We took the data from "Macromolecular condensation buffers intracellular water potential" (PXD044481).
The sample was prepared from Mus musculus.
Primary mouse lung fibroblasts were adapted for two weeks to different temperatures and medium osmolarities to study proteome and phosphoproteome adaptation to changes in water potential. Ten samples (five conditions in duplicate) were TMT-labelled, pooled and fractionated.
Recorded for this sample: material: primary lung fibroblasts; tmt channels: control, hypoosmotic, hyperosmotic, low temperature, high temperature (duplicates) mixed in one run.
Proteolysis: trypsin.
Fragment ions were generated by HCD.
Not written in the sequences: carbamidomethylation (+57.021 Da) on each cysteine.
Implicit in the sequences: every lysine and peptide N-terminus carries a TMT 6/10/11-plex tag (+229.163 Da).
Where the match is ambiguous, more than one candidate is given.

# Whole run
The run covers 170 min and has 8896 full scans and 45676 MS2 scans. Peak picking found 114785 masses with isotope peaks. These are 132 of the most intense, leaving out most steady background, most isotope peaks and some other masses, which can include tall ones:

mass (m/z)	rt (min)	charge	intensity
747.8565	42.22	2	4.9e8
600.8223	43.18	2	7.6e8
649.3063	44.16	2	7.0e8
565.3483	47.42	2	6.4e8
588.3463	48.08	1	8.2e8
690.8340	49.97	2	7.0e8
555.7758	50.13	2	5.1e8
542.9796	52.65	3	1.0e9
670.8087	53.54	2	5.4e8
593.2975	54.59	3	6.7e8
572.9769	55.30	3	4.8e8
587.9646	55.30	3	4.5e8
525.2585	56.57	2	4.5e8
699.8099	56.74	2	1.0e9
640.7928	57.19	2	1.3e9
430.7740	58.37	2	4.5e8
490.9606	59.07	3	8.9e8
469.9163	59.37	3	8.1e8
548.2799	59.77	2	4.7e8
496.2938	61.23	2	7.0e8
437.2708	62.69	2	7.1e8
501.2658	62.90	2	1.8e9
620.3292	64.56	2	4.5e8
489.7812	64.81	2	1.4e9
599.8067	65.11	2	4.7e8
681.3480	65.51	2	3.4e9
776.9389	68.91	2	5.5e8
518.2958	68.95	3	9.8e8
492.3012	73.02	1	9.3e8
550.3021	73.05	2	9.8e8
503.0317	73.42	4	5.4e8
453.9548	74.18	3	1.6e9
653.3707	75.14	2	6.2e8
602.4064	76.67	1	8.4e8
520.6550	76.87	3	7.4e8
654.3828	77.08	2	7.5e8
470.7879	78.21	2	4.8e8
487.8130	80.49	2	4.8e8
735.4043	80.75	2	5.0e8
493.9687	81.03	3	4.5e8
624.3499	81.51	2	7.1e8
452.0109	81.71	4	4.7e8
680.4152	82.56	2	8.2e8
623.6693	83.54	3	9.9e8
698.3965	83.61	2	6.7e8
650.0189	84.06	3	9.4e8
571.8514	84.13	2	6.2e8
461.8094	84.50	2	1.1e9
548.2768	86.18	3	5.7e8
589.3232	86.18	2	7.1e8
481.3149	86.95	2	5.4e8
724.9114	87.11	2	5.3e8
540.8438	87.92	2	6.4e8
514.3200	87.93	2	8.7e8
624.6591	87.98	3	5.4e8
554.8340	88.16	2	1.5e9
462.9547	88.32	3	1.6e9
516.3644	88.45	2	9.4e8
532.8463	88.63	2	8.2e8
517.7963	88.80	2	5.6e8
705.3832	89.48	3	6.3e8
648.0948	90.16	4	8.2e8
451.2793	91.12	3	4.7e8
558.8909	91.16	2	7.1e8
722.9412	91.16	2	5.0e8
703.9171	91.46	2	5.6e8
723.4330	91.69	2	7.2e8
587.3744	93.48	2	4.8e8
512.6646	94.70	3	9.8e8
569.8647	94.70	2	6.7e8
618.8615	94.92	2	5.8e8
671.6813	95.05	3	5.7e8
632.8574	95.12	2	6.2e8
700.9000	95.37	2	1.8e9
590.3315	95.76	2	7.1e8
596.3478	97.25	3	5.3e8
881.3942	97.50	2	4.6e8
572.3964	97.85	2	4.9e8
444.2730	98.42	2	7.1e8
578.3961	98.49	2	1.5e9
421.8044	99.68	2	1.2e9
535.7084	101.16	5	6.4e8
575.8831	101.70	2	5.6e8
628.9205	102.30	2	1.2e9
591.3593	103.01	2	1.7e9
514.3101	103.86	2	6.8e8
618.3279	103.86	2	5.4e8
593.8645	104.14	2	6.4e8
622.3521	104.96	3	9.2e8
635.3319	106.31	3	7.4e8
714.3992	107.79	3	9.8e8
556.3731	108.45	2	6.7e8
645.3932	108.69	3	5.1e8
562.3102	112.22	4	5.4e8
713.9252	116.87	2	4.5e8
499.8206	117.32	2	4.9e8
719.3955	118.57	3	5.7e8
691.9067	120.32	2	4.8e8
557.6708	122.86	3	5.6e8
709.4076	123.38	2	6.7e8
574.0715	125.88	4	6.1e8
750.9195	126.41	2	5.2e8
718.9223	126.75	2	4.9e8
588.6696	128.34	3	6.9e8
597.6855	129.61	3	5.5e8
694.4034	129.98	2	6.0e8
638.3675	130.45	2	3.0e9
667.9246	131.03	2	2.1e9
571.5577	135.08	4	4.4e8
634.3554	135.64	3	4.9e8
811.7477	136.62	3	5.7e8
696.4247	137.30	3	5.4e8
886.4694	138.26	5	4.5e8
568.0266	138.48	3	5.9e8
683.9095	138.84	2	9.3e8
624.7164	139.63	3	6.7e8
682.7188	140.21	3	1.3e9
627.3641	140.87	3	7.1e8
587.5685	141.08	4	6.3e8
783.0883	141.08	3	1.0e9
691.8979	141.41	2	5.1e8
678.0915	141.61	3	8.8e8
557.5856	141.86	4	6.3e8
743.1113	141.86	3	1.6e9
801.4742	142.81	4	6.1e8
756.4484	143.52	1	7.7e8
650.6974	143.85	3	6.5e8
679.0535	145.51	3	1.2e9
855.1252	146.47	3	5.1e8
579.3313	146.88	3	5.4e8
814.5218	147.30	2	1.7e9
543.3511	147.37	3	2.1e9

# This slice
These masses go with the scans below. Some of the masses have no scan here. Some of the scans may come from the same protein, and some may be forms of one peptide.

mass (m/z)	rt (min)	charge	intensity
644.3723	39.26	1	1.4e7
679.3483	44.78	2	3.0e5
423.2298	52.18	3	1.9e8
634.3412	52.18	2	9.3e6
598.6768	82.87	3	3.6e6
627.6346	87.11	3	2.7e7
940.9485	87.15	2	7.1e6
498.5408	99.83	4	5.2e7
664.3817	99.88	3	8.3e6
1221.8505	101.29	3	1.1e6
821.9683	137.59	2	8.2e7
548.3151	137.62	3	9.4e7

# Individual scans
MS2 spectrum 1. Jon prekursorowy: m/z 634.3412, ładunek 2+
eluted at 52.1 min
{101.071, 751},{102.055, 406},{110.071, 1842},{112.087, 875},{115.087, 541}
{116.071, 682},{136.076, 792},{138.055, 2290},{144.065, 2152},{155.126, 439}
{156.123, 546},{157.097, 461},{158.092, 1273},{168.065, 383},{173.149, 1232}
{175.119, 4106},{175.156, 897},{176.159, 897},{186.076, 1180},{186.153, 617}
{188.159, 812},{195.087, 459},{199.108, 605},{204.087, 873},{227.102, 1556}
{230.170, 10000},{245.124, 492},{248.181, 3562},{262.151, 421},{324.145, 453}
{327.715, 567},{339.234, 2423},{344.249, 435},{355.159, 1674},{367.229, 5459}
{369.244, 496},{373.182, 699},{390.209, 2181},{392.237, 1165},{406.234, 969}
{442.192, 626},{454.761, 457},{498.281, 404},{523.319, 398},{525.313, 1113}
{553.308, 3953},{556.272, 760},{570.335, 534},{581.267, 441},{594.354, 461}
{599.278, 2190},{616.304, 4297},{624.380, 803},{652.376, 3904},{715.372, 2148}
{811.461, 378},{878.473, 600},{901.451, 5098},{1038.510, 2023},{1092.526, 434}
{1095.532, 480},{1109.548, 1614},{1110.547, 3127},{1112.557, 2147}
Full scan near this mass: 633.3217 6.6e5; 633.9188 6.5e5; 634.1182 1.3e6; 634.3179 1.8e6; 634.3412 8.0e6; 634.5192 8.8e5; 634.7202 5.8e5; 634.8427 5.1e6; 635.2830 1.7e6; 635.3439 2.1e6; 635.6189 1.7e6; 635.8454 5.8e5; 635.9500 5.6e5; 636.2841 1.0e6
Proposed peptide: HWVPEQSR
Confidence: almost certain, 99%
Matched peaks:
{101.071, 751} (immonium Q),{102.055, 406} (immonium E),{110.071, 1842} (immonium H),{112.087, 875} (immonium R-NH3),{115.087, 541} (?)
{116.071, 682} (?),{136.076, 792} (?),{138.055, 2290} (?),{144.065, 2152} (?),{155.126, 439} (?)
{156.123, 546} (?),{157.097, 461} (?),{158.092, 1273} (y(1)-NH3),{168.065, 383} (?),{173.149, 1232} (?)
{175.119, 4106} (y(1)),{175.156, 897} (?),{176.159, 897} (?),{186.076, 1180} (?),{186.153, 617} (?)
{188.159, 812} (?),{195.087, 459} (?),{199.108, 605} (int PE-CO),{204.087, 873} (?),{227.102, 1556} (int PE)
{230.170, 10000} (intact tag),{245.124, 492} (y(2)-NH3),{248.181, 3562} (?),{262.151, 421} (y(2)),{324.145, 453} (?)
{327.715, 567} (?),{339.234, 2423} (a(1)),{344.249, 435} (?),{355.159, 1674} (int PEQ),{367.229, 5459} (b(1))
{369.244, 496} (?),{373.182, 699} (y(3)-NH3),{390.209, 2181} (y(3)),{392.237, 1165} (?),{406.234, 969} (?)
{442.192, 626} (int PEQS),{454.761, 457} (?),{498.281, 404} (?),{523.319, 398} (?),{525.313, 1113} (a(2))
{553.308, 3953} (b(2)),{556.272, 760} (?),{570.335, 534} (?),{581.267, 441} (?),{594.354, 461} (?)
{599.278, 2190} (y(5)-NH3),{616.304, 4297} (y(5)),{624.380, 803} (a(3)),{652.376, 3904} (b(3)),{715.372, 2148} (y(6))
{811.461, 378} (?),{878.473, 600} (b(5)),{901.451, 5098} (y(7)),{1038.510, 2023} (?),{1092.526, 434} (?)
{1095.532, 480} (?),{1109.548, 1614} (?),{1110.547, 3127} (?),{1112.557, 2147} (?)

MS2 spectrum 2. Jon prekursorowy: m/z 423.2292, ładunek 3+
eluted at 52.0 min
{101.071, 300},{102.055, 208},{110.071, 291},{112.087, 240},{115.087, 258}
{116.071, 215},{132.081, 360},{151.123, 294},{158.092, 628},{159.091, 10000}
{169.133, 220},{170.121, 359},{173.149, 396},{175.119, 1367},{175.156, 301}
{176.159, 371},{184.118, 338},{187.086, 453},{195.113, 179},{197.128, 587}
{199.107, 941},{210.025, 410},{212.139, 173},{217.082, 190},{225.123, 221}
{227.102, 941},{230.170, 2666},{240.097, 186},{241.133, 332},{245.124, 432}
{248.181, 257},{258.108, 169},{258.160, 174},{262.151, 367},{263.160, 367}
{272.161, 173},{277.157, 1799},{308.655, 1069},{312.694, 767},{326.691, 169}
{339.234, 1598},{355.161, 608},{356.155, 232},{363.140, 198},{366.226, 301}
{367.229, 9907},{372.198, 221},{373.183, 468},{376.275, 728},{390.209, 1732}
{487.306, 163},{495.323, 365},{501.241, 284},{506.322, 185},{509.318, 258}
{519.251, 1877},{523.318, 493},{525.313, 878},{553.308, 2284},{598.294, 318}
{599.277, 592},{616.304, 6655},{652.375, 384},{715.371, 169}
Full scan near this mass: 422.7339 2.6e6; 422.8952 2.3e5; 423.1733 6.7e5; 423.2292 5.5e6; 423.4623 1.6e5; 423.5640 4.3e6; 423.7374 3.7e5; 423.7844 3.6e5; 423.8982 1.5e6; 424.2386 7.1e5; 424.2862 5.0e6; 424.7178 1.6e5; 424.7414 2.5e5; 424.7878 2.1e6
Same neutral mass as scan 1, at another charge and at about the same time. Shared peaks include scan 1's b(1), b(2), b(3), y(1), y(2), y(3), y(5) and y(6).
Proposed peptide: HWVPEQSR
Confidence: almost certain, 99%
Matched peaks:
{101.071, 300} (immonium Q),{102.055, 208} (immonium E),{110.071, 291} (immonium H),{112.087, 240} (immonium R-NH3),{115.087, 258} (?)
{116.071, 215} (?),{132.081, 360} (?),{151.123, 294} (?),{158.092, 628} (y(1)-NH3),{159.091, 10000} (immonium W)
{169.133, 220} (int VP-CO),{170.121, 359} (?),{173.149, 396} (?),{175.119, 1367} (y(1)),{175.156, 301} (?)
{176.159, 371} (?),{184.118, 338} (b(1)^2+),{187.086, 453} (?),{195.113, 179} (?),{197.128, 587} (int VP)
{199.107, 941} (int PE-CO),{210.025, 410} (?),{212.139, 173} (?),{217.082, 190} (?),{225.123, 221} (?)
{227.102, 941} (int PE),{230.170, 2666} (intact tag),{240.097, 186} (int EQ-H2O),{241.133, 332} (?),{245.124, 432} (y(2)-NH3)
{248.181, 257} (?),{258.108, 169} (int EQ),{258.160, 174} (?),{262.151, 367} (y(2)),{263.160, 367} (?)
{272.161, 173} (?),{277.157, 1799} (b(2)^2+),{308.655, 1069} (y(5)^2+),{312.694, 767} (?),{326.691, 169} (b(3)^2+)
{339.234, 1598} (a(1)),{355.161, 608} (int PEQ),{356.155, 232} (?),{363.140, 198} (?),{366.226, 301} (?)
{367.229, 9907} (b(1)),{372.198, 221} (y(3)-H2O),{373.183, 468} (y(3)-NH3),{376.275, 728} (?),{390.209, 1732} (y(3))
{487.306, 163} (?),{495.323, 365} (?),{501.241, 284} (y(4)-H2O),{506.322, 185} (?),{509.318, 258} (?)
{519.251, 1877} (y(4)),{523.318, 493} (?),{525.313, 878} (a(2)),{553.308, 2284} (b(2)),{598.294, 318} (y(5)-H2O)
{599.277, 592} (y(5)-NH3),{616.304, 6655} (y(5)),{652.375, 384} (b(3)),{715.371, 169} (y(6))

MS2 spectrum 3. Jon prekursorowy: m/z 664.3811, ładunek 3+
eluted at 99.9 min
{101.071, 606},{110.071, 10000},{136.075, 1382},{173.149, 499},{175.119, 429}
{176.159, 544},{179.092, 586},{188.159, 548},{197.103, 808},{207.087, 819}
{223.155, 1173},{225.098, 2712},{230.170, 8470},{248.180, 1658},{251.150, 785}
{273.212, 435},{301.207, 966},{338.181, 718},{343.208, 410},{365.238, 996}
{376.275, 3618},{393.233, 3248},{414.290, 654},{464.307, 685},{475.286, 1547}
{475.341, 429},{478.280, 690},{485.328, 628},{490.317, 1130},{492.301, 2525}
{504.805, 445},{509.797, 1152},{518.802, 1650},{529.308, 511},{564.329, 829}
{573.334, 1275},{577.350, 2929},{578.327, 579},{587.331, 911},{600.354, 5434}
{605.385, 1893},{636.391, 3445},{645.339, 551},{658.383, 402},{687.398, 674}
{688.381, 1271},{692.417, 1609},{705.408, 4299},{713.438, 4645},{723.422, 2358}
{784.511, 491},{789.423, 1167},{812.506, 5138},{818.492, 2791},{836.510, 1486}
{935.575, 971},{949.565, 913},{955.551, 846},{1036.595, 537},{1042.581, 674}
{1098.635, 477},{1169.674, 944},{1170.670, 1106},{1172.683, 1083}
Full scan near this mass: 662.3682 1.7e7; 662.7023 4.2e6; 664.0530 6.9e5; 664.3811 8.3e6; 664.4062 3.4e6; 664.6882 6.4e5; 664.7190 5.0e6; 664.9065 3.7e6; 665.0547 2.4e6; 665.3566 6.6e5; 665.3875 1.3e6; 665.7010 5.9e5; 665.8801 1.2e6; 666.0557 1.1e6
Proposed peptide: ALADLVHSHIQSNK
Confidence: highly likely, 90%
Matched peaks:
{101.071, 606} (immonium Q),{110.071, 10000} (immonium H),{136.075, 1382} (?),{173.149, 499} (?),{175.119, 429} (?)
{176.159, 544} (?),{179.092, 586} (?),{188.159, 548} (?),{197.103, 808} (int HS-CO),{207.087, 819} (int HS-H2O)
{223.155, 1173} (int HI-CO),{225.098, 2712} (int HS),{230.170, 8470} (intact tag),{248.180, 1658} (?),{251.150, 785} (int HI)
{273.212, 435} (a(1)),{301.207, 966} (b(1)),{338.181, 718} (int SHI),{343.208, 410} (?),{365.238, 996} (?)
{376.275, 3618} (y(1)),{393.233, 3248} (?),{414.290, 654} (b(2)),{464.307, 685} (?),{475.286, 1547} (b(7)^2+)
{475.341, 429} (?),{478.280, 690} (y(6)^2+),{485.328, 628} (b(3)),{490.317, 1130} (y(2)),{492.301, 2525} (?)
{504.805, 445} (?),{509.797, 1152} (b(8)-H2O^2+),{518.802, 1650} (b(8)^2+),{529.308, 511} (?),{564.329, 829} (?)
{573.334, 1275} (?),{577.350, 2929} (y(3)),{578.327, 579} (b(9)-H2O^2+),{587.331, 911} (b(9)^2+),{600.354, 5434} (b(4))
{605.385, 1893} (?),{636.391, 3445} (?),{645.339, 551} (?),{658.383, 402} (precursor-H2O^3+),{687.398, 674} (y(4)-H2O)
{688.381, 1271} (y(4)-NH3),{692.417, 1609} (?),{705.408, 4299} (y(4)),{713.438, 4645} (b(5)),{723.422, 2358} (?)
{784.511, 491} (a(6)),{789.423, 1167} (?),{812.506, 5138} (b(6)),{818.492, 2791} (y(5)),{836.510, 1486} (?)
{935.575, 971} (?),{949.565, 913} (b(7)),{955.551, 846} (y(6)),{1036.595, 537} (b(8)),{1042.581, 674} (y(7))
{1098.635, 477} (?),{1169.674, 944} (?),{1170.670, 1106} (?),{1172.683, 1083} (?)

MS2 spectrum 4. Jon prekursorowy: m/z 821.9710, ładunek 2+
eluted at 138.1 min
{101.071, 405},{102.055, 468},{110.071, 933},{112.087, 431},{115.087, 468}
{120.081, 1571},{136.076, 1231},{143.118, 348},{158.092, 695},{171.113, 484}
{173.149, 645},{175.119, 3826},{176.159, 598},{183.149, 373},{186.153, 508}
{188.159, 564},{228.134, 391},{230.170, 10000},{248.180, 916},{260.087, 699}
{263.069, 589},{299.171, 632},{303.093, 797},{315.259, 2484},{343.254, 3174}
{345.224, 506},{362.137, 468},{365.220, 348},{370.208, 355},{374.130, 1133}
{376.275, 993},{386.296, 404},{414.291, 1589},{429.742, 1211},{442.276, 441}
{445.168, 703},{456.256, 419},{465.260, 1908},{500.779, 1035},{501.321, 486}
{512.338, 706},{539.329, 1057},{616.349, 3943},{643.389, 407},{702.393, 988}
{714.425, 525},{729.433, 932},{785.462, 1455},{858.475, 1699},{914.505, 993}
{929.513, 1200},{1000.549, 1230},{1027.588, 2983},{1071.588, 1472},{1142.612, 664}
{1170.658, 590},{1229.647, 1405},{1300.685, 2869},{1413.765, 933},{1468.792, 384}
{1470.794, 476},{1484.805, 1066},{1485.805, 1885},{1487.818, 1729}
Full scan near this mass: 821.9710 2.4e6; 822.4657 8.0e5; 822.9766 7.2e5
Proposed peptide: LASDIEAAAVQAVR
Confidence: almost certain, 99%
Matched peaks:
{101.071, 405} (immonium Q),{102.055, 468} (immonium E),{110.071, 933} (?),{112.087, 431} (immonium R-NH3),{115.087, 468} (?)
{120.081, 1571} (?),{136.076, 1231} (?),{143.118, 348} (int AV-CO),{158.092, 695} (y(1)-NH3),{171.113, 484} (int AV)
{173.149, 645} (?),{175.119, 3826} (y(1)),{176.159, 598} (?),{183.149, 373} (?),{186.153, 508} (?)
{188.159, 564} (?),{228.134, 391} (int VQ),{230.170, 10000} (intact tag),{248.180, 916} (?),{260.087, 699} (?)
{263.069, 589} (?),{299.171, 632} (int AVQ),{303.093, 797} (?),{315.259, 2484} (a(1)),{343.254, 3174} (b(1))
{345.224, 506} (y(3)),{362.137, 468} (?),{365.220, 348} (?),{370.208, 355} (int AAVQ),{374.130, 1133} (?)
{376.275, 993} (?),{386.296, 404} (a(2)),{414.291, 1589} (b(2)),{429.742, 1211} (?),{442.276, 441} (?)
{445.168, 703} (?),{456.256, 419} (y(4)-NH3),{465.260, 1908} (?),{500.779, 1035} (?),{501.321, 486} (b(3))
{512.338, 706} (?),{539.329, 1057} (?),{616.349, 3943} (b(4)),{643.389, 407} (y(6)),{702.393, 988} (?)
{714.425, 525} (y(7)),{729.433, 932} (b(5)),{785.462, 1455} (y(8)),{858.475, 1699} (b(6)),{914.505, 993} (y(9))
{929.513, 1200} (b(7)),{1000.549, 1230} (b(8)),{1027.588, 2983} (y(10)),{1071.588, 1472} (b(9)),{1142.612, 664} (y(11))
{1170.658, 590} (b(10)),{1229.647, 1405} (y(12)),{1300.685, 2869} (y(13)),{1413.765, 933} (?),{1468.792, 384} (?)
{1470.794, 476} (?),{1484.805, 1066} (?),{1485.805, 1885} (?),{1487.818, 1729} (?)

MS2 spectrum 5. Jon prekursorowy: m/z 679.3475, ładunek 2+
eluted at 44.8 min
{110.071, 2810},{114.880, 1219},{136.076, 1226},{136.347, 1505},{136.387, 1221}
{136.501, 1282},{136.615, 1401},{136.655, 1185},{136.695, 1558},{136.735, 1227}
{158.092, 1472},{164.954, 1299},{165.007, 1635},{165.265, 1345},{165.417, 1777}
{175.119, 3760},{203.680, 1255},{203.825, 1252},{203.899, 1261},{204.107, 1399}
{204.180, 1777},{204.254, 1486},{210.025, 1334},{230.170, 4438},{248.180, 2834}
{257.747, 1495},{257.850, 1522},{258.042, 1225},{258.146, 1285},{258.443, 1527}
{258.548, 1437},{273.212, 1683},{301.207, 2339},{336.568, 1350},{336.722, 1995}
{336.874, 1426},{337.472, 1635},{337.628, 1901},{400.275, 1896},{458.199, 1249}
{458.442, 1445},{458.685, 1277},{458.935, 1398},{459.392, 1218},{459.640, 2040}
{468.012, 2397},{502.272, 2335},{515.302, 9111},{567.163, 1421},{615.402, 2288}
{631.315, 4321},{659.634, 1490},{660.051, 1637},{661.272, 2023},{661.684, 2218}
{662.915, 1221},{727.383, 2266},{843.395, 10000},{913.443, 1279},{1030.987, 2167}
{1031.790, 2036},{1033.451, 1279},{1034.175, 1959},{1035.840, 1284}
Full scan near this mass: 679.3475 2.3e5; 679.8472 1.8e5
Proposed peptide: AVDPDEGVNGR
Confidence: almost certain, 99%
Matched peaks:
{110.071, 2810} (?),{114.880, 1219} (?),{136.076, 1226} (?),{136.347, 1505} (?),{136.387, 1221} (?)
{136.501, 1282} (?),{136.615, 1401} (?),{136.655, 1185} (?),{136.695, 1558} (?),{136.735, 1227} (?)
{158.092, 1472} (y(1)-NH3),{164.954, 1299} (?),{165.007, 1635} (?),{165.265, 1345} (?),{165.417, 1777} (?)
{175.119, 3760} (y(1)),{203.680, 1255} (?),{203.825, 1252} (?),{203.899, 1261} (?),{204.107, 1399} (?)
{204.180, 1777} (?),{204.254, 1486} (?),{210.025, 1334} (?),{230.170, 4438} (intact tag),{248.180, 2834} (?)
{257.747, 1495} (?),{257.850, 1522} (?),{258.042, 1225} (?),{258.146, 1285} (?),{258.443, 1527} (?)
{258.548, 1437} (?),{273.212, 1683} (a(1)),{301.207, 2339} (b(1)),{336.568, 1350} (?),{336.722, 1995} (?)
{336.874, 1426} (?),{337.472, 1635} (?),{337.628, 1901} (?),{400.275, 1896} (b(2)),{458.199, 1249} (?)
{458.442, 1445} (?),{458.685, 1277} (?),{458.935, 1398} (?),{459.392, 1218} (?),{459.640, 2040} (?)
{468.012, 2397} (?),{502.272, 2335} (y(5)),{515.302, 9111} (b(3)),{567.163, 1421} (?),{615.402, 2288} (?)
{631.315, 4321} (y(6)),{659.634, 1490} (?),{660.051, 1637} (?),{661.272, 2023} (?),{661.684, 2218} (?)
{662.915, 1221} (?),{727.383, 2266} (b(5)),{843.395, 10000} (y(8)),{913.443, 1279} (b(7)),{1030.987, 2167} (?)
{1031.790, 2036} (?),{1033.451, 1279} (?),{1034.175, 1959} (?),{1035.840, 1284} (?)

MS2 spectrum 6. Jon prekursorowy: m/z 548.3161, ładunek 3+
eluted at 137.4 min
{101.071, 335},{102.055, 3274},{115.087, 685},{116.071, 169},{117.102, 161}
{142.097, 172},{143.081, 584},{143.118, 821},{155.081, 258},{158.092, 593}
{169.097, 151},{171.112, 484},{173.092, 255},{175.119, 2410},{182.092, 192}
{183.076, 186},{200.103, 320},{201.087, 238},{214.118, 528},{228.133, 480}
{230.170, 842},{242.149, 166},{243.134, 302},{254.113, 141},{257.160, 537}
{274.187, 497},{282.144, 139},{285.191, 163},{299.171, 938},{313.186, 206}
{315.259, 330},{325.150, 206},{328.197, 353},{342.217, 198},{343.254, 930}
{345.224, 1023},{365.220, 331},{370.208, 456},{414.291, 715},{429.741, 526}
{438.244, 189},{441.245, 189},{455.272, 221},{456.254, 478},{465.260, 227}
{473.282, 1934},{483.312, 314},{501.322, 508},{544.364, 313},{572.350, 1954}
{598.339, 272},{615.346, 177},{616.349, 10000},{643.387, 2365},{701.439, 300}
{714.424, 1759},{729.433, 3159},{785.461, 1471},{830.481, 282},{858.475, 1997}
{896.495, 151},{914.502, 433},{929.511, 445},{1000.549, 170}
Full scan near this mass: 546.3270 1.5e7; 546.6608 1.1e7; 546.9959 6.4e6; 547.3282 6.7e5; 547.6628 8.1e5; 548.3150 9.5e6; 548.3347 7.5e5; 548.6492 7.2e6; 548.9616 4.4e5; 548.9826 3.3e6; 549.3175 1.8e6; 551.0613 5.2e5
The same neutral mass as scan 4, in a different charge state. The peaks in common include that scan's b(7), b(8), y(1), y(3), y(6), y(7), y(8) and y(9).
Proposed peptide: LASDIEAAAVQAVR
Confidence: almost certain, 99%
Matched peaks:
{101.071, 335} (immonium Q),{102.055, 3274} (immonium E),{115.087, 685} (int AA-CO),{116.071, 169} (?),{117.102, 161} (?)
{142.097, 172} (?),{143.081, 584} (int AA),{143.118, 821} (int AV-CO),{155.081, 258} (?),{158.092, 593} (y(1)-NH3)
{169.097, 151} (?),{171.112, 484} (int AV),{173.092, 255} (int EA-CO),{175.119, 2410} (y(1)),{182.092, 192} (?)
{183.076, 186} (int EA-H2O),{200.103, 320} (int QA),{201.087, 238} (int EA),{214.118, 528} (int AAA),{228.133, 480} (int VQ)
{230.170, 842} (intact tag),{242.149, 166} (int AAV),{243.134, 302} (int IE),{254.113, 141} (?),{257.160, 537} (y(2)-NH3)
{274.187, 497} (y(2)),{282.144, 139} (?),{285.191, 163} (?),{299.171, 938} (int AVQ),{313.186, 206} (int AAAV)
{315.259, 330} (a(1)),{325.150, 206} (?),{328.197, 353} (y(3)-NH3),{342.217, 198} (?),{343.254, 930} (b(1))
{345.224, 1023} (y(3)),{365.220, 331} (?),{370.208, 456} (int AAVQ),{414.291, 715} (b(2)),{429.741, 526} (?)
{438.244, 189} (?),{441.245, 189} (?),{455.272, 221} (y(4)-H2O),{456.254, 478} (y(4)-NH3),{465.260, 227} (?)
{473.282, 1934} (y(4)),{483.312, 314} (b(3)-H2O),{501.322, 508} (b(3)),{544.364, 313} (?),{572.350, 1954} (y(5))
{598.339, 272} (b(4)-H2O),{615.346, 177} (?),{616.349, 10000} (b(4)),{643.387, 2365} (y(6)),{701.439, 300} (a(5))
{714.424, 1759} (y(7)),{729.433, 3159} (b(5)),{785.461, 1471} (y(8)),{830.481, 282} (a(6)),{858.475, 1997} (b(6))
{896.495, 151} (y(9)-H2O),{914.502, 433} (y(9)),{929.511, 445} (b(7)),{1000.549, 170} (b(8))

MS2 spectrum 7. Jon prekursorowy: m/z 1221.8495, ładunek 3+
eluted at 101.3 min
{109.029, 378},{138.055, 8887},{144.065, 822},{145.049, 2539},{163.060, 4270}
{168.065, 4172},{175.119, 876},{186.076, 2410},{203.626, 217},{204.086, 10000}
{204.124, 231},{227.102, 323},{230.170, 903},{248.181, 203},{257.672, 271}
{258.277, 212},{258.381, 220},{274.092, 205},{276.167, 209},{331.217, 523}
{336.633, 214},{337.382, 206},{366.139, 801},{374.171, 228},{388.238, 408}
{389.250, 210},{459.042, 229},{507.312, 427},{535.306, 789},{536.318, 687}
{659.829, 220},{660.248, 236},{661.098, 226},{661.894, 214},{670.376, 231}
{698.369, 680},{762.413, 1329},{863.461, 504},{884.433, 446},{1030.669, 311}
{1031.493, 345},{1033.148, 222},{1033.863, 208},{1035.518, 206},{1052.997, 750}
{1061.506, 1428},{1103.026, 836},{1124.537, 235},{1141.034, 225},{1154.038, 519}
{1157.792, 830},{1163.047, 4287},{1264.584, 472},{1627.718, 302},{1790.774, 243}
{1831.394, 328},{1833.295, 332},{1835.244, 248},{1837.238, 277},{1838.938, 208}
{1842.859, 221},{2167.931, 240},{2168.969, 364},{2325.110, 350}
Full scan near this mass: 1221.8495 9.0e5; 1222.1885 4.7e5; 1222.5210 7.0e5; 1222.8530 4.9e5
Proposed peptide: TGFYGEN(HexNAc2Hex7)CTTPEFLTR selected as M+1
Confidence: highly likely, 90%
Matched peaks:
{109.029, 378} (?),{138.055, 8887} (oxonium HexNAc fragment),{144.065, 822} (oxonium HexNAc fragment),{145.049, 2539} (?),{163.060, 4270} (?)
{168.065, 4172} (oxonium HexNAc-2H2O),{175.119, 876} (y(1)),{186.076, 2410} (oxonium HexNAc-H2O),{203.626, 217} (?),{204.086, 10000} (oxonium HexNAc)
{204.124, 231} (?),{227.102, 323} (int PE),{230.170, 903} (intact tag),{248.181, 203} (?),{257.672, 271} (?)
{258.277, 212} (?),{258.381, 220} (?),{274.092, 205} (?),{276.167, 209} (y(2)),{331.217, 523} (b(1))
{336.633, 214} (?),{337.382, 206} (?),{366.139, 801} (oxonium HexHexNAc),{374.171, 228} (int PEF),{388.238, 408} (b(2))
{389.250, 210} (y(3)),{459.042, 229} (?),{507.312, 427} (a(3)),{535.306, 789} (b(3)),{536.318, 687} (y(4))
{659.829, 220} (?),{660.248, 236} (?),{661.098, 226} (?),{661.894, 214} (?),{670.376, 231} (a(4))
{698.369, 680} (b(4)),{762.413, 1329} (y(6)),{863.461, 504} (y(7)),{884.433, 446} (b(6)),{1030.669, 311} (?)
{1031.493, 345} (?),{1033.148, 222} (?),{1033.863, 208} (?),{1035.518, 206} (?),{1052.997, 750} (?)
{1061.506, 1428} (Y0^2+),{1103.026, 836} (?),{1124.537, 235} (y(9)),{1141.034, 225} (?),{1154.038, 519} (?)
{1157.792, 830} (?),{1163.047, 4287} (Y1^2+),{1264.584, 472} (Y2^2+),{1627.718, 302} (?),{1790.774, 243} (?)
{1831.394, 328} (?),{1833.295, 332} (?),{1835.244, 248} (?),{1837.238, 277} (?),{1838.938, 208} (?)
{1842.859, 221} (?),{2167.931, 240} (?),{2168.969, 364} (?),{2325.110, 350} (?)

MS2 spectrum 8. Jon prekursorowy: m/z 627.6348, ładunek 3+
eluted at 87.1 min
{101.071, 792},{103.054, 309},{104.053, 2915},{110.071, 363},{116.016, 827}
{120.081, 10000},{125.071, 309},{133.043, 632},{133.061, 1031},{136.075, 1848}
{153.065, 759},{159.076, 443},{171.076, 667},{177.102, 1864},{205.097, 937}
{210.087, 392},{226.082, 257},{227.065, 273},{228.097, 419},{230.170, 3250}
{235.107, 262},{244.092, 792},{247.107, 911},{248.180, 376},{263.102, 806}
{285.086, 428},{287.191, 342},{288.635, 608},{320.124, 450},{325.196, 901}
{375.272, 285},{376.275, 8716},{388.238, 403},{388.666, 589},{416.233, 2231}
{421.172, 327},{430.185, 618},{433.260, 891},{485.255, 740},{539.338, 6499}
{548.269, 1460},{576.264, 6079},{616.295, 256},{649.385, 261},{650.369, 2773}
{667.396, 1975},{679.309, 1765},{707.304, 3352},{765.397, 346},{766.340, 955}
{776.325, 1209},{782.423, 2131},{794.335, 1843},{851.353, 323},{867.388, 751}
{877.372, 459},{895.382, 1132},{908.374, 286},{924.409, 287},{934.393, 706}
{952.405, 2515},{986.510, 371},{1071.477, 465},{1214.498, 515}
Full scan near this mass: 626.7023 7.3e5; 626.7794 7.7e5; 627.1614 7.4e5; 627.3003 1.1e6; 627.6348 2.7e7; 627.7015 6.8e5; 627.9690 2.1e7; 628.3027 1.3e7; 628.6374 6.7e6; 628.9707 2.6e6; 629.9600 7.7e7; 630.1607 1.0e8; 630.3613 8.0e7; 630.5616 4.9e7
Proposed peptide: GECMSTGFDQYK
Confidence: almost certain, 99%
Matched peaks:
{101.071, 792} (immonium Q),{103.054, 309} (?),{104.053, 2915} (immonium M),{110.071, 363} (?),{116.016, 827} (?)
{120.081, 10000} (immonium F),{125.071, 309} (?),{133.043, 632} (immonium C(cam)),{133.061, 1031} (?),{136.075, 1848} (immonium Y)
{153.065, 759} (?),{159.076, 443} (int TG),{171.076, 667} (?),{177.102, 1864} (int GF-CO),{205.097, 937} (int GF)
{210.087, 392} (?),{226.082, 257} (?),{227.065, 273} (?),{228.097, 419} (?),{230.170, 3250} (intact tag)
{235.107, 262} (int FD-CO),{244.092, 792} (int DQ),{247.107, 911} (?),{248.180, 376} (?),{263.102, 806} (int FD)
{285.086, 428} (?),{287.191, 342} (b(1)),{288.635, 608} (?),{320.124, 450} (int GFD),{325.196, 901} (?)
{375.272, 285} (?),{376.275, 8716} (y(1)),{388.238, 403} (a(2)),{388.666, 589} (?),{416.233, 2231} (b(2))
{421.172, 327} (int TGFD),{430.185, 618} (?),{433.260, 891} (?),{485.255, 740} (?),{539.338, 6499} (y(2))
{548.269, 1460} (a(3)),{576.264, 6079} (b(3)),{616.295, 256} (?),{649.385, 261} (y(3)-H2O),{650.369, 2773} (y(3)-NH3)
{667.396, 1975} (y(3)),{679.309, 1765} (a(4)),{707.304, 3352} (b(4)),{765.397, 346} (y(4)-NH3),{766.340, 955} (a(5))
{776.325, 1209} (b(5)-H2O),{782.423, 2131} (y(4)),{794.335, 1843} (b(5)),{851.353, 323} (?),{867.388, 751} (a(6))
{877.372, 459} (b(6)-H2O),{895.382, 1132} (b(6)),{908.374, 286} (?),{924.409, 287} (a(7)),{934.393, 706} (b(7)-H2O)
{952.405, 2515} (b(7)),{986.510, 371} (y(6)),{1071.477, 465} (?),{1214.498, 515} (b(9))

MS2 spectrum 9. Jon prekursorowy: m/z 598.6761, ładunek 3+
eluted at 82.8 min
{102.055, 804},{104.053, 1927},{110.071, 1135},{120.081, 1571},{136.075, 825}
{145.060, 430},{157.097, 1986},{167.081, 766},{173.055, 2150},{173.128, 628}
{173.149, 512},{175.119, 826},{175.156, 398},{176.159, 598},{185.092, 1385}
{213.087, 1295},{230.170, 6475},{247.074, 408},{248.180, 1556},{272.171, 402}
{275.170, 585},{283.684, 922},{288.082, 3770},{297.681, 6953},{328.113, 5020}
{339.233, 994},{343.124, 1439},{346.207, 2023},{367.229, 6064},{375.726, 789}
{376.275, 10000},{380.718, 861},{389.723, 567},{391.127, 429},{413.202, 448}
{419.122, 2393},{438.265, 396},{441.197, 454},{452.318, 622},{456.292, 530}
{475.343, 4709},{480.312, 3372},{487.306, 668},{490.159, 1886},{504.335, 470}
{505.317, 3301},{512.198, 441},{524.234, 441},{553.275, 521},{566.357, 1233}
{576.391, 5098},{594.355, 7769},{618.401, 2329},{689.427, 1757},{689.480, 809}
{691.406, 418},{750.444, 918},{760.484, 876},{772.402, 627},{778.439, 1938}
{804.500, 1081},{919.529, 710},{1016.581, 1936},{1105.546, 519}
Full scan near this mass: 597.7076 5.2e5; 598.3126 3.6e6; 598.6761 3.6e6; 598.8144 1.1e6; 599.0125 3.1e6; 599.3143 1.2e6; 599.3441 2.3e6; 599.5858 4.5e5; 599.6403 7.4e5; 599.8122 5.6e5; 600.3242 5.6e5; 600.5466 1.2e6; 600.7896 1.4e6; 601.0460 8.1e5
Proposed peptide: HINPSPDDLTVK
Confidence: almost certain, 99%
Matched peaks:
{102.055, 804} (?),{104.053, 1927} (?),{110.071, 1135} (immonium H),{120.081, 1571} (?),{136.075, 825} (?)
{145.060, 430} (?),{157.097, 1986} (int PS-CO),{167.081, 766} (int PS-H2O),{173.055, 2150} (?),{173.128, 628} (?)
{173.149, 512} (?),{175.119, 826} (?),{175.156, 398} (?),{176.159, 598} (?),{185.092, 1385} (int PS)
{213.087, 1295} (int PD),{230.170, 6475} (intact tag),{247.074, 408} (?),{248.180, 1556} (?),{272.171, 402} (?)
{275.170, 585} (?),{283.684, 922} (?),{288.082, 3770} (?),{297.681, 6953} (b(3)^2+),{328.113, 5020} (int PDD)
{339.233, 994} (a(1)),{343.124, 1439} (?),{346.207, 2023} (b(4)^2+),{367.229, 6064} (b(1)),{375.726, 789} (?)
{376.275, 10000} (y(1)),{380.718, 861} (b(5)-H2O^2+),{389.723, 567} (b(5)^2+),{391.127, 429} (?),{413.202, 448} (?)
{419.122, 2393} (?),{438.265, 396} (?),{441.197, 454} (int PDDL),{452.318, 622} (a(2)),{456.292, 530} (?)
{475.343, 4709} (y(2)),{480.312, 3372} (b(2)),{487.306, 668} (?),{490.159, 1886} (?),{504.335, 470} (?)
{505.317, 3301} (?),{512.198, 441} (int PSPDD),{524.234, 441} (?),{553.275, 521} (b(8)^2+),{566.357, 1233} (a(3))
{576.391, 5098} (y(3)),{594.355, 7769} (b(3)),{618.401, 2329} (?),{689.427, 1757} (?),{689.480, 809} (y(4))
{691.406, 418} (b(4)),{750.444, 918} (a(5)),{760.484, 876} (?),{772.402, 627} (?),{778.439, 1938} (b(5))
{804.500, 1081} (y(5)),{919.529, 710} (y(6)),{1016.581, 1936} (y(7)),{1105.546, 519} (b(8))

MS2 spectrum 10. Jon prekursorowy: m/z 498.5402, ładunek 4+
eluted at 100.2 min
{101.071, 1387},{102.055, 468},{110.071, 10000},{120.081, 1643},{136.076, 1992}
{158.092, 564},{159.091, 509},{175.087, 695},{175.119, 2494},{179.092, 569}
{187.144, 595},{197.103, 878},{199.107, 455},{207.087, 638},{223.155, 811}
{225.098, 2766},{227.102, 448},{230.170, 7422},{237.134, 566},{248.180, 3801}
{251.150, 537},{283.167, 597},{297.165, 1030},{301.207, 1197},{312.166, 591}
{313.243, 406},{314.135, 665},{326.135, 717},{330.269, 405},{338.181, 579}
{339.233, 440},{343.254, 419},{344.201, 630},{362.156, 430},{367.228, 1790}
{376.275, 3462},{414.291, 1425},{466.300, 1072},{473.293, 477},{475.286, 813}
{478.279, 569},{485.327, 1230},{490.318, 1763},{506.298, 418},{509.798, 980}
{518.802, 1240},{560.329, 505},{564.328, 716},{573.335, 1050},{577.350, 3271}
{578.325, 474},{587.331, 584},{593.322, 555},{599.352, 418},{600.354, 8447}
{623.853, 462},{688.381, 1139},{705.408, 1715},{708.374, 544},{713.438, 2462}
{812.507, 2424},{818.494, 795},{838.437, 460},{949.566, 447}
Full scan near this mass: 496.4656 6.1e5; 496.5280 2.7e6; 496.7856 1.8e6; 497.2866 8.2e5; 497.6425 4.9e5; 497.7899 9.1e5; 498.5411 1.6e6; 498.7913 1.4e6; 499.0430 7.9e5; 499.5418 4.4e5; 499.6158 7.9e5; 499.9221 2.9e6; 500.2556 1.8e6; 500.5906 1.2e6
Same neutral mass as scan 3, in a different charge state and at about the same time. The peaks in common include scan 3's b(8)^2+, b(9)^2+, y(1), y(2), y(3), y(4), y(5) and y(6)^2+.
Proposed peptide: ALADLVHSHIQSNK
Confidence: almost certain, 99%
Matched peaks:
{101.071, 1387} (immonium Q),{102.055, 468} (?),{110.071, 10000} (immonium H),{120.081, 1643} (?),{136.076, 1992} (?)
{158.092, 564} (?),{159.091, 509} (?),{175.087, 695} (?),{175.119, 2494} (?),{179.092, 569} (?)
{187.144, 595} (?),{197.103, 878} (int HS-CO),{199.107, 455} (?),{207.087, 638} (int HS-H2O),{223.155, 811} (int HI-CO)
{225.098, 2766} (int HS),{227.102, 448} (?),{230.170, 7422} (intact tag),{237.134, 566} (int VH),{248.180, 3801} (?)
{251.150, 537} (int HI),{283.167, 597} (?),{297.165, 1030} (?),{301.207, 1197} (b(1)),{312.166, 591} (?)
{313.243, 406} (?),{314.135, 665} (?),{326.135, 717} (?),{330.269, 405} (?),{338.181, 579} (int SHI)
{339.233, 440} (?),{343.254, 419} (?),{344.201, 630} (y(4)-H2O^2+),{362.156, 430} (int HSH),{367.228, 1790} (?)
{376.275, 3462} (y(1)),{414.291, 1425} (b(2)),{466.300, 1072} (?),{473.293, 477} (y(2)-NH3),{475.286, 813} (b(7)^2+)
{478.279, 569} (y(6)^2+),{485.327, 1230} (b(3)),{490.318, 1763} (y(2)),{506.298, 418} (?),{509.798, 980} (b(8)-H2O^2+)
{518.802, 1240} (b(8)^2+),{560.329, 505} (?),{564.328, 716} (?),{573.335, 1050} (?),{577.350, 3271} (y(3))
{578.325, 474} (b(9)-H2O^2+),{587.331, 584} (b(9)^2+),{593.322, 555} (?),{599.352, 418} (?),{600.354, 8447} (b(4))
{623.853, 462} (?),{688.381, 1139} (y(4)-NH3),{705.408, 1715} (y(4)),{708.374, 544} (?),{713.438, 2462} (b(5))
{812.507, 2424} (b(6)),{818.494, 795} (y(5)),{838.437, 460} (?),{949.566, 447} (b(7))

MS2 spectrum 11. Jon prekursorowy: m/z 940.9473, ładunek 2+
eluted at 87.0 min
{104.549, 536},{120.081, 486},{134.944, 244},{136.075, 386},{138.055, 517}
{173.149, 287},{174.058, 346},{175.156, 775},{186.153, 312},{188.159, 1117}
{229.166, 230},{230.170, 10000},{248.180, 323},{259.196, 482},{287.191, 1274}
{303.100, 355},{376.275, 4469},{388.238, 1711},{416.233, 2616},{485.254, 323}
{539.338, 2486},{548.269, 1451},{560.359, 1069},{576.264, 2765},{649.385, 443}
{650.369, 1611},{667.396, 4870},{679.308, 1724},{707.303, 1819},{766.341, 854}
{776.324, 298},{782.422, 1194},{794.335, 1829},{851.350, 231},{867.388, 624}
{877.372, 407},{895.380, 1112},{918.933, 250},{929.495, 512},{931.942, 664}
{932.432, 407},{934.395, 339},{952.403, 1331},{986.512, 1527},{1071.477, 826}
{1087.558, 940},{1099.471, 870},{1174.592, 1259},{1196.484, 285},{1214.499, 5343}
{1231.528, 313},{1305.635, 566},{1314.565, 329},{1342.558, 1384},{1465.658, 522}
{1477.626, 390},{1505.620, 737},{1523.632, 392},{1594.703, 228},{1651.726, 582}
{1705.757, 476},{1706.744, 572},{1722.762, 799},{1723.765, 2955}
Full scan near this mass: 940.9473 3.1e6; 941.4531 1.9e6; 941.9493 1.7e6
Same neutral mass as scan 8, in a different charge state and at about the same time. The peaks in common include that scan's b(6), b(7), b(9), y(1), y(2), y(3), y(4) and y(6).
Proposed peptide: GECMSTGFDQYK
Confidence: almost certain, 99%
Matched peaks:
{104.549, 536} (?),{120.081, 486} (immonium F),{134.944, 244} (?),{136.075, 386} (immonium Y),{138.055, 517} (?)
{173.149, 287} (?),{174.058, 346} (?),{175.156, 775} (?),{186.153, 312} (?),{188.159, 1117} (?)
{229.166, 230} (?),{230.170, 10000} (intact tag),{248.180, 323} (?),{259.196, 482} (a(1)),{287.191, 1274} (b(1))
{303.100, 355} (?),{376.275, 4469} (y(1)),{388.238, 1711} (a(2)),{416.233, 2616} (b(2)),{485.254, 323} (?)
{539.338, 2486} (y(2)),{548.269, 1451} (a(3)),{560.359, 1069} (?),{576.264, 2765} (b(3)),{649.385, 443} (y(3)-H2O)
{650.369, 1611} (y(3)-NH3),{667.396, 4870} (y(3)),{679.308, 1724} (a(4)),{707.303, 1819} (b(4)),{766.341, 854} (a(5))
{776.324, 298} (b(5)-H2O),{782.422, 1194} (y(4)),{794.335, 1829} (b(5)),{851.350, 231} (?),{867.388, 624} (a(6))
{877.372, 407} (b(6)-H2O),{895.380, 1112} (b(6)),{918.933, 250} (?),{929.495, 512} (y(5)),{931.942, 664} (precursor-H2O^2+)
{932.432, 407} (precursor-NH3^2+),{934.395, 339} (b(7)-H2O),{952.403, 1331} (b(7)),{986.512, 1527} (y(6)),{1071.477, 826} (a(8))
{1087.558, 940} (y(7)),{1099.471, 870} (b(8)),{1174.592, 1259} (y(8)),{1196.484, 285} (b(9)-H2O),{1214.499, 5343} (b(9))
{1231.528, 313} (?),{1305.635, 566} (y(9)),{1314.565, 329} (a(10)),{1342.558, 1384} (b(10)),{1465.658, 522} (y(10))
{1477.626, 390} (a(11)),{1505.620, 737} (b(11)),{1523.632, 392} (?),{1594.703, 228} (y(11)),{1651.726, 582} (?)
{1705.757, 476} (?),{1706.744, 572} (?),{1722.762, 799} (?),{1723.765, 2955} (?)

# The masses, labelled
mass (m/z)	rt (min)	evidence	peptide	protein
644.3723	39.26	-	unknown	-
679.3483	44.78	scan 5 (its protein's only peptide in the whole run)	AVDPDEGVNGR	Fat4 (rests on one peptide)
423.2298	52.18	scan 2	HWVPEQSR	H6pd
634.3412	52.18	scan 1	HWVPEQSR	H6pd
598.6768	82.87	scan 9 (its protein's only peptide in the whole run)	HINPSPDDLTVK	Adgrg2 (rests on one peptide)
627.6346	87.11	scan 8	GECMSTGFDQYK	Ptgs2
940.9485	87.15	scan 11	GECMSTGFDQYK	Ptgs2
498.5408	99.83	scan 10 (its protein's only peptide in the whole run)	ALADLVHSHIQSNK	Fech (rests on one peptide)
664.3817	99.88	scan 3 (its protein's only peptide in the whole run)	ALADLVHSHIQSNK	Fech (rests on one peptide)
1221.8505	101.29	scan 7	TGFYGEN(HexNAc2Hex7)CTTPEFLTR selected as M+1	Ptgs2
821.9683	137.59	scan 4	LASDIEAAAVQAVR	H6pd
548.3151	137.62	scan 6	LASDIEAAAVQAVR	H6pd

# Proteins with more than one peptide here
- Scans 1, 2, 4 and 6: 2 peptides of GDH/6PGL endoplasmic bifunctional protein (H6pd, Q8CFX1). These scans cover residues 382-389 and 565-578 of its 789 residues.
- Scans 7, 8 and 11: 2 peptides of Prostaglandin G/H synthase 2 (Ptgs2, Q05769). These scans cover residues 30-41 and 47-62 of its 604 residues.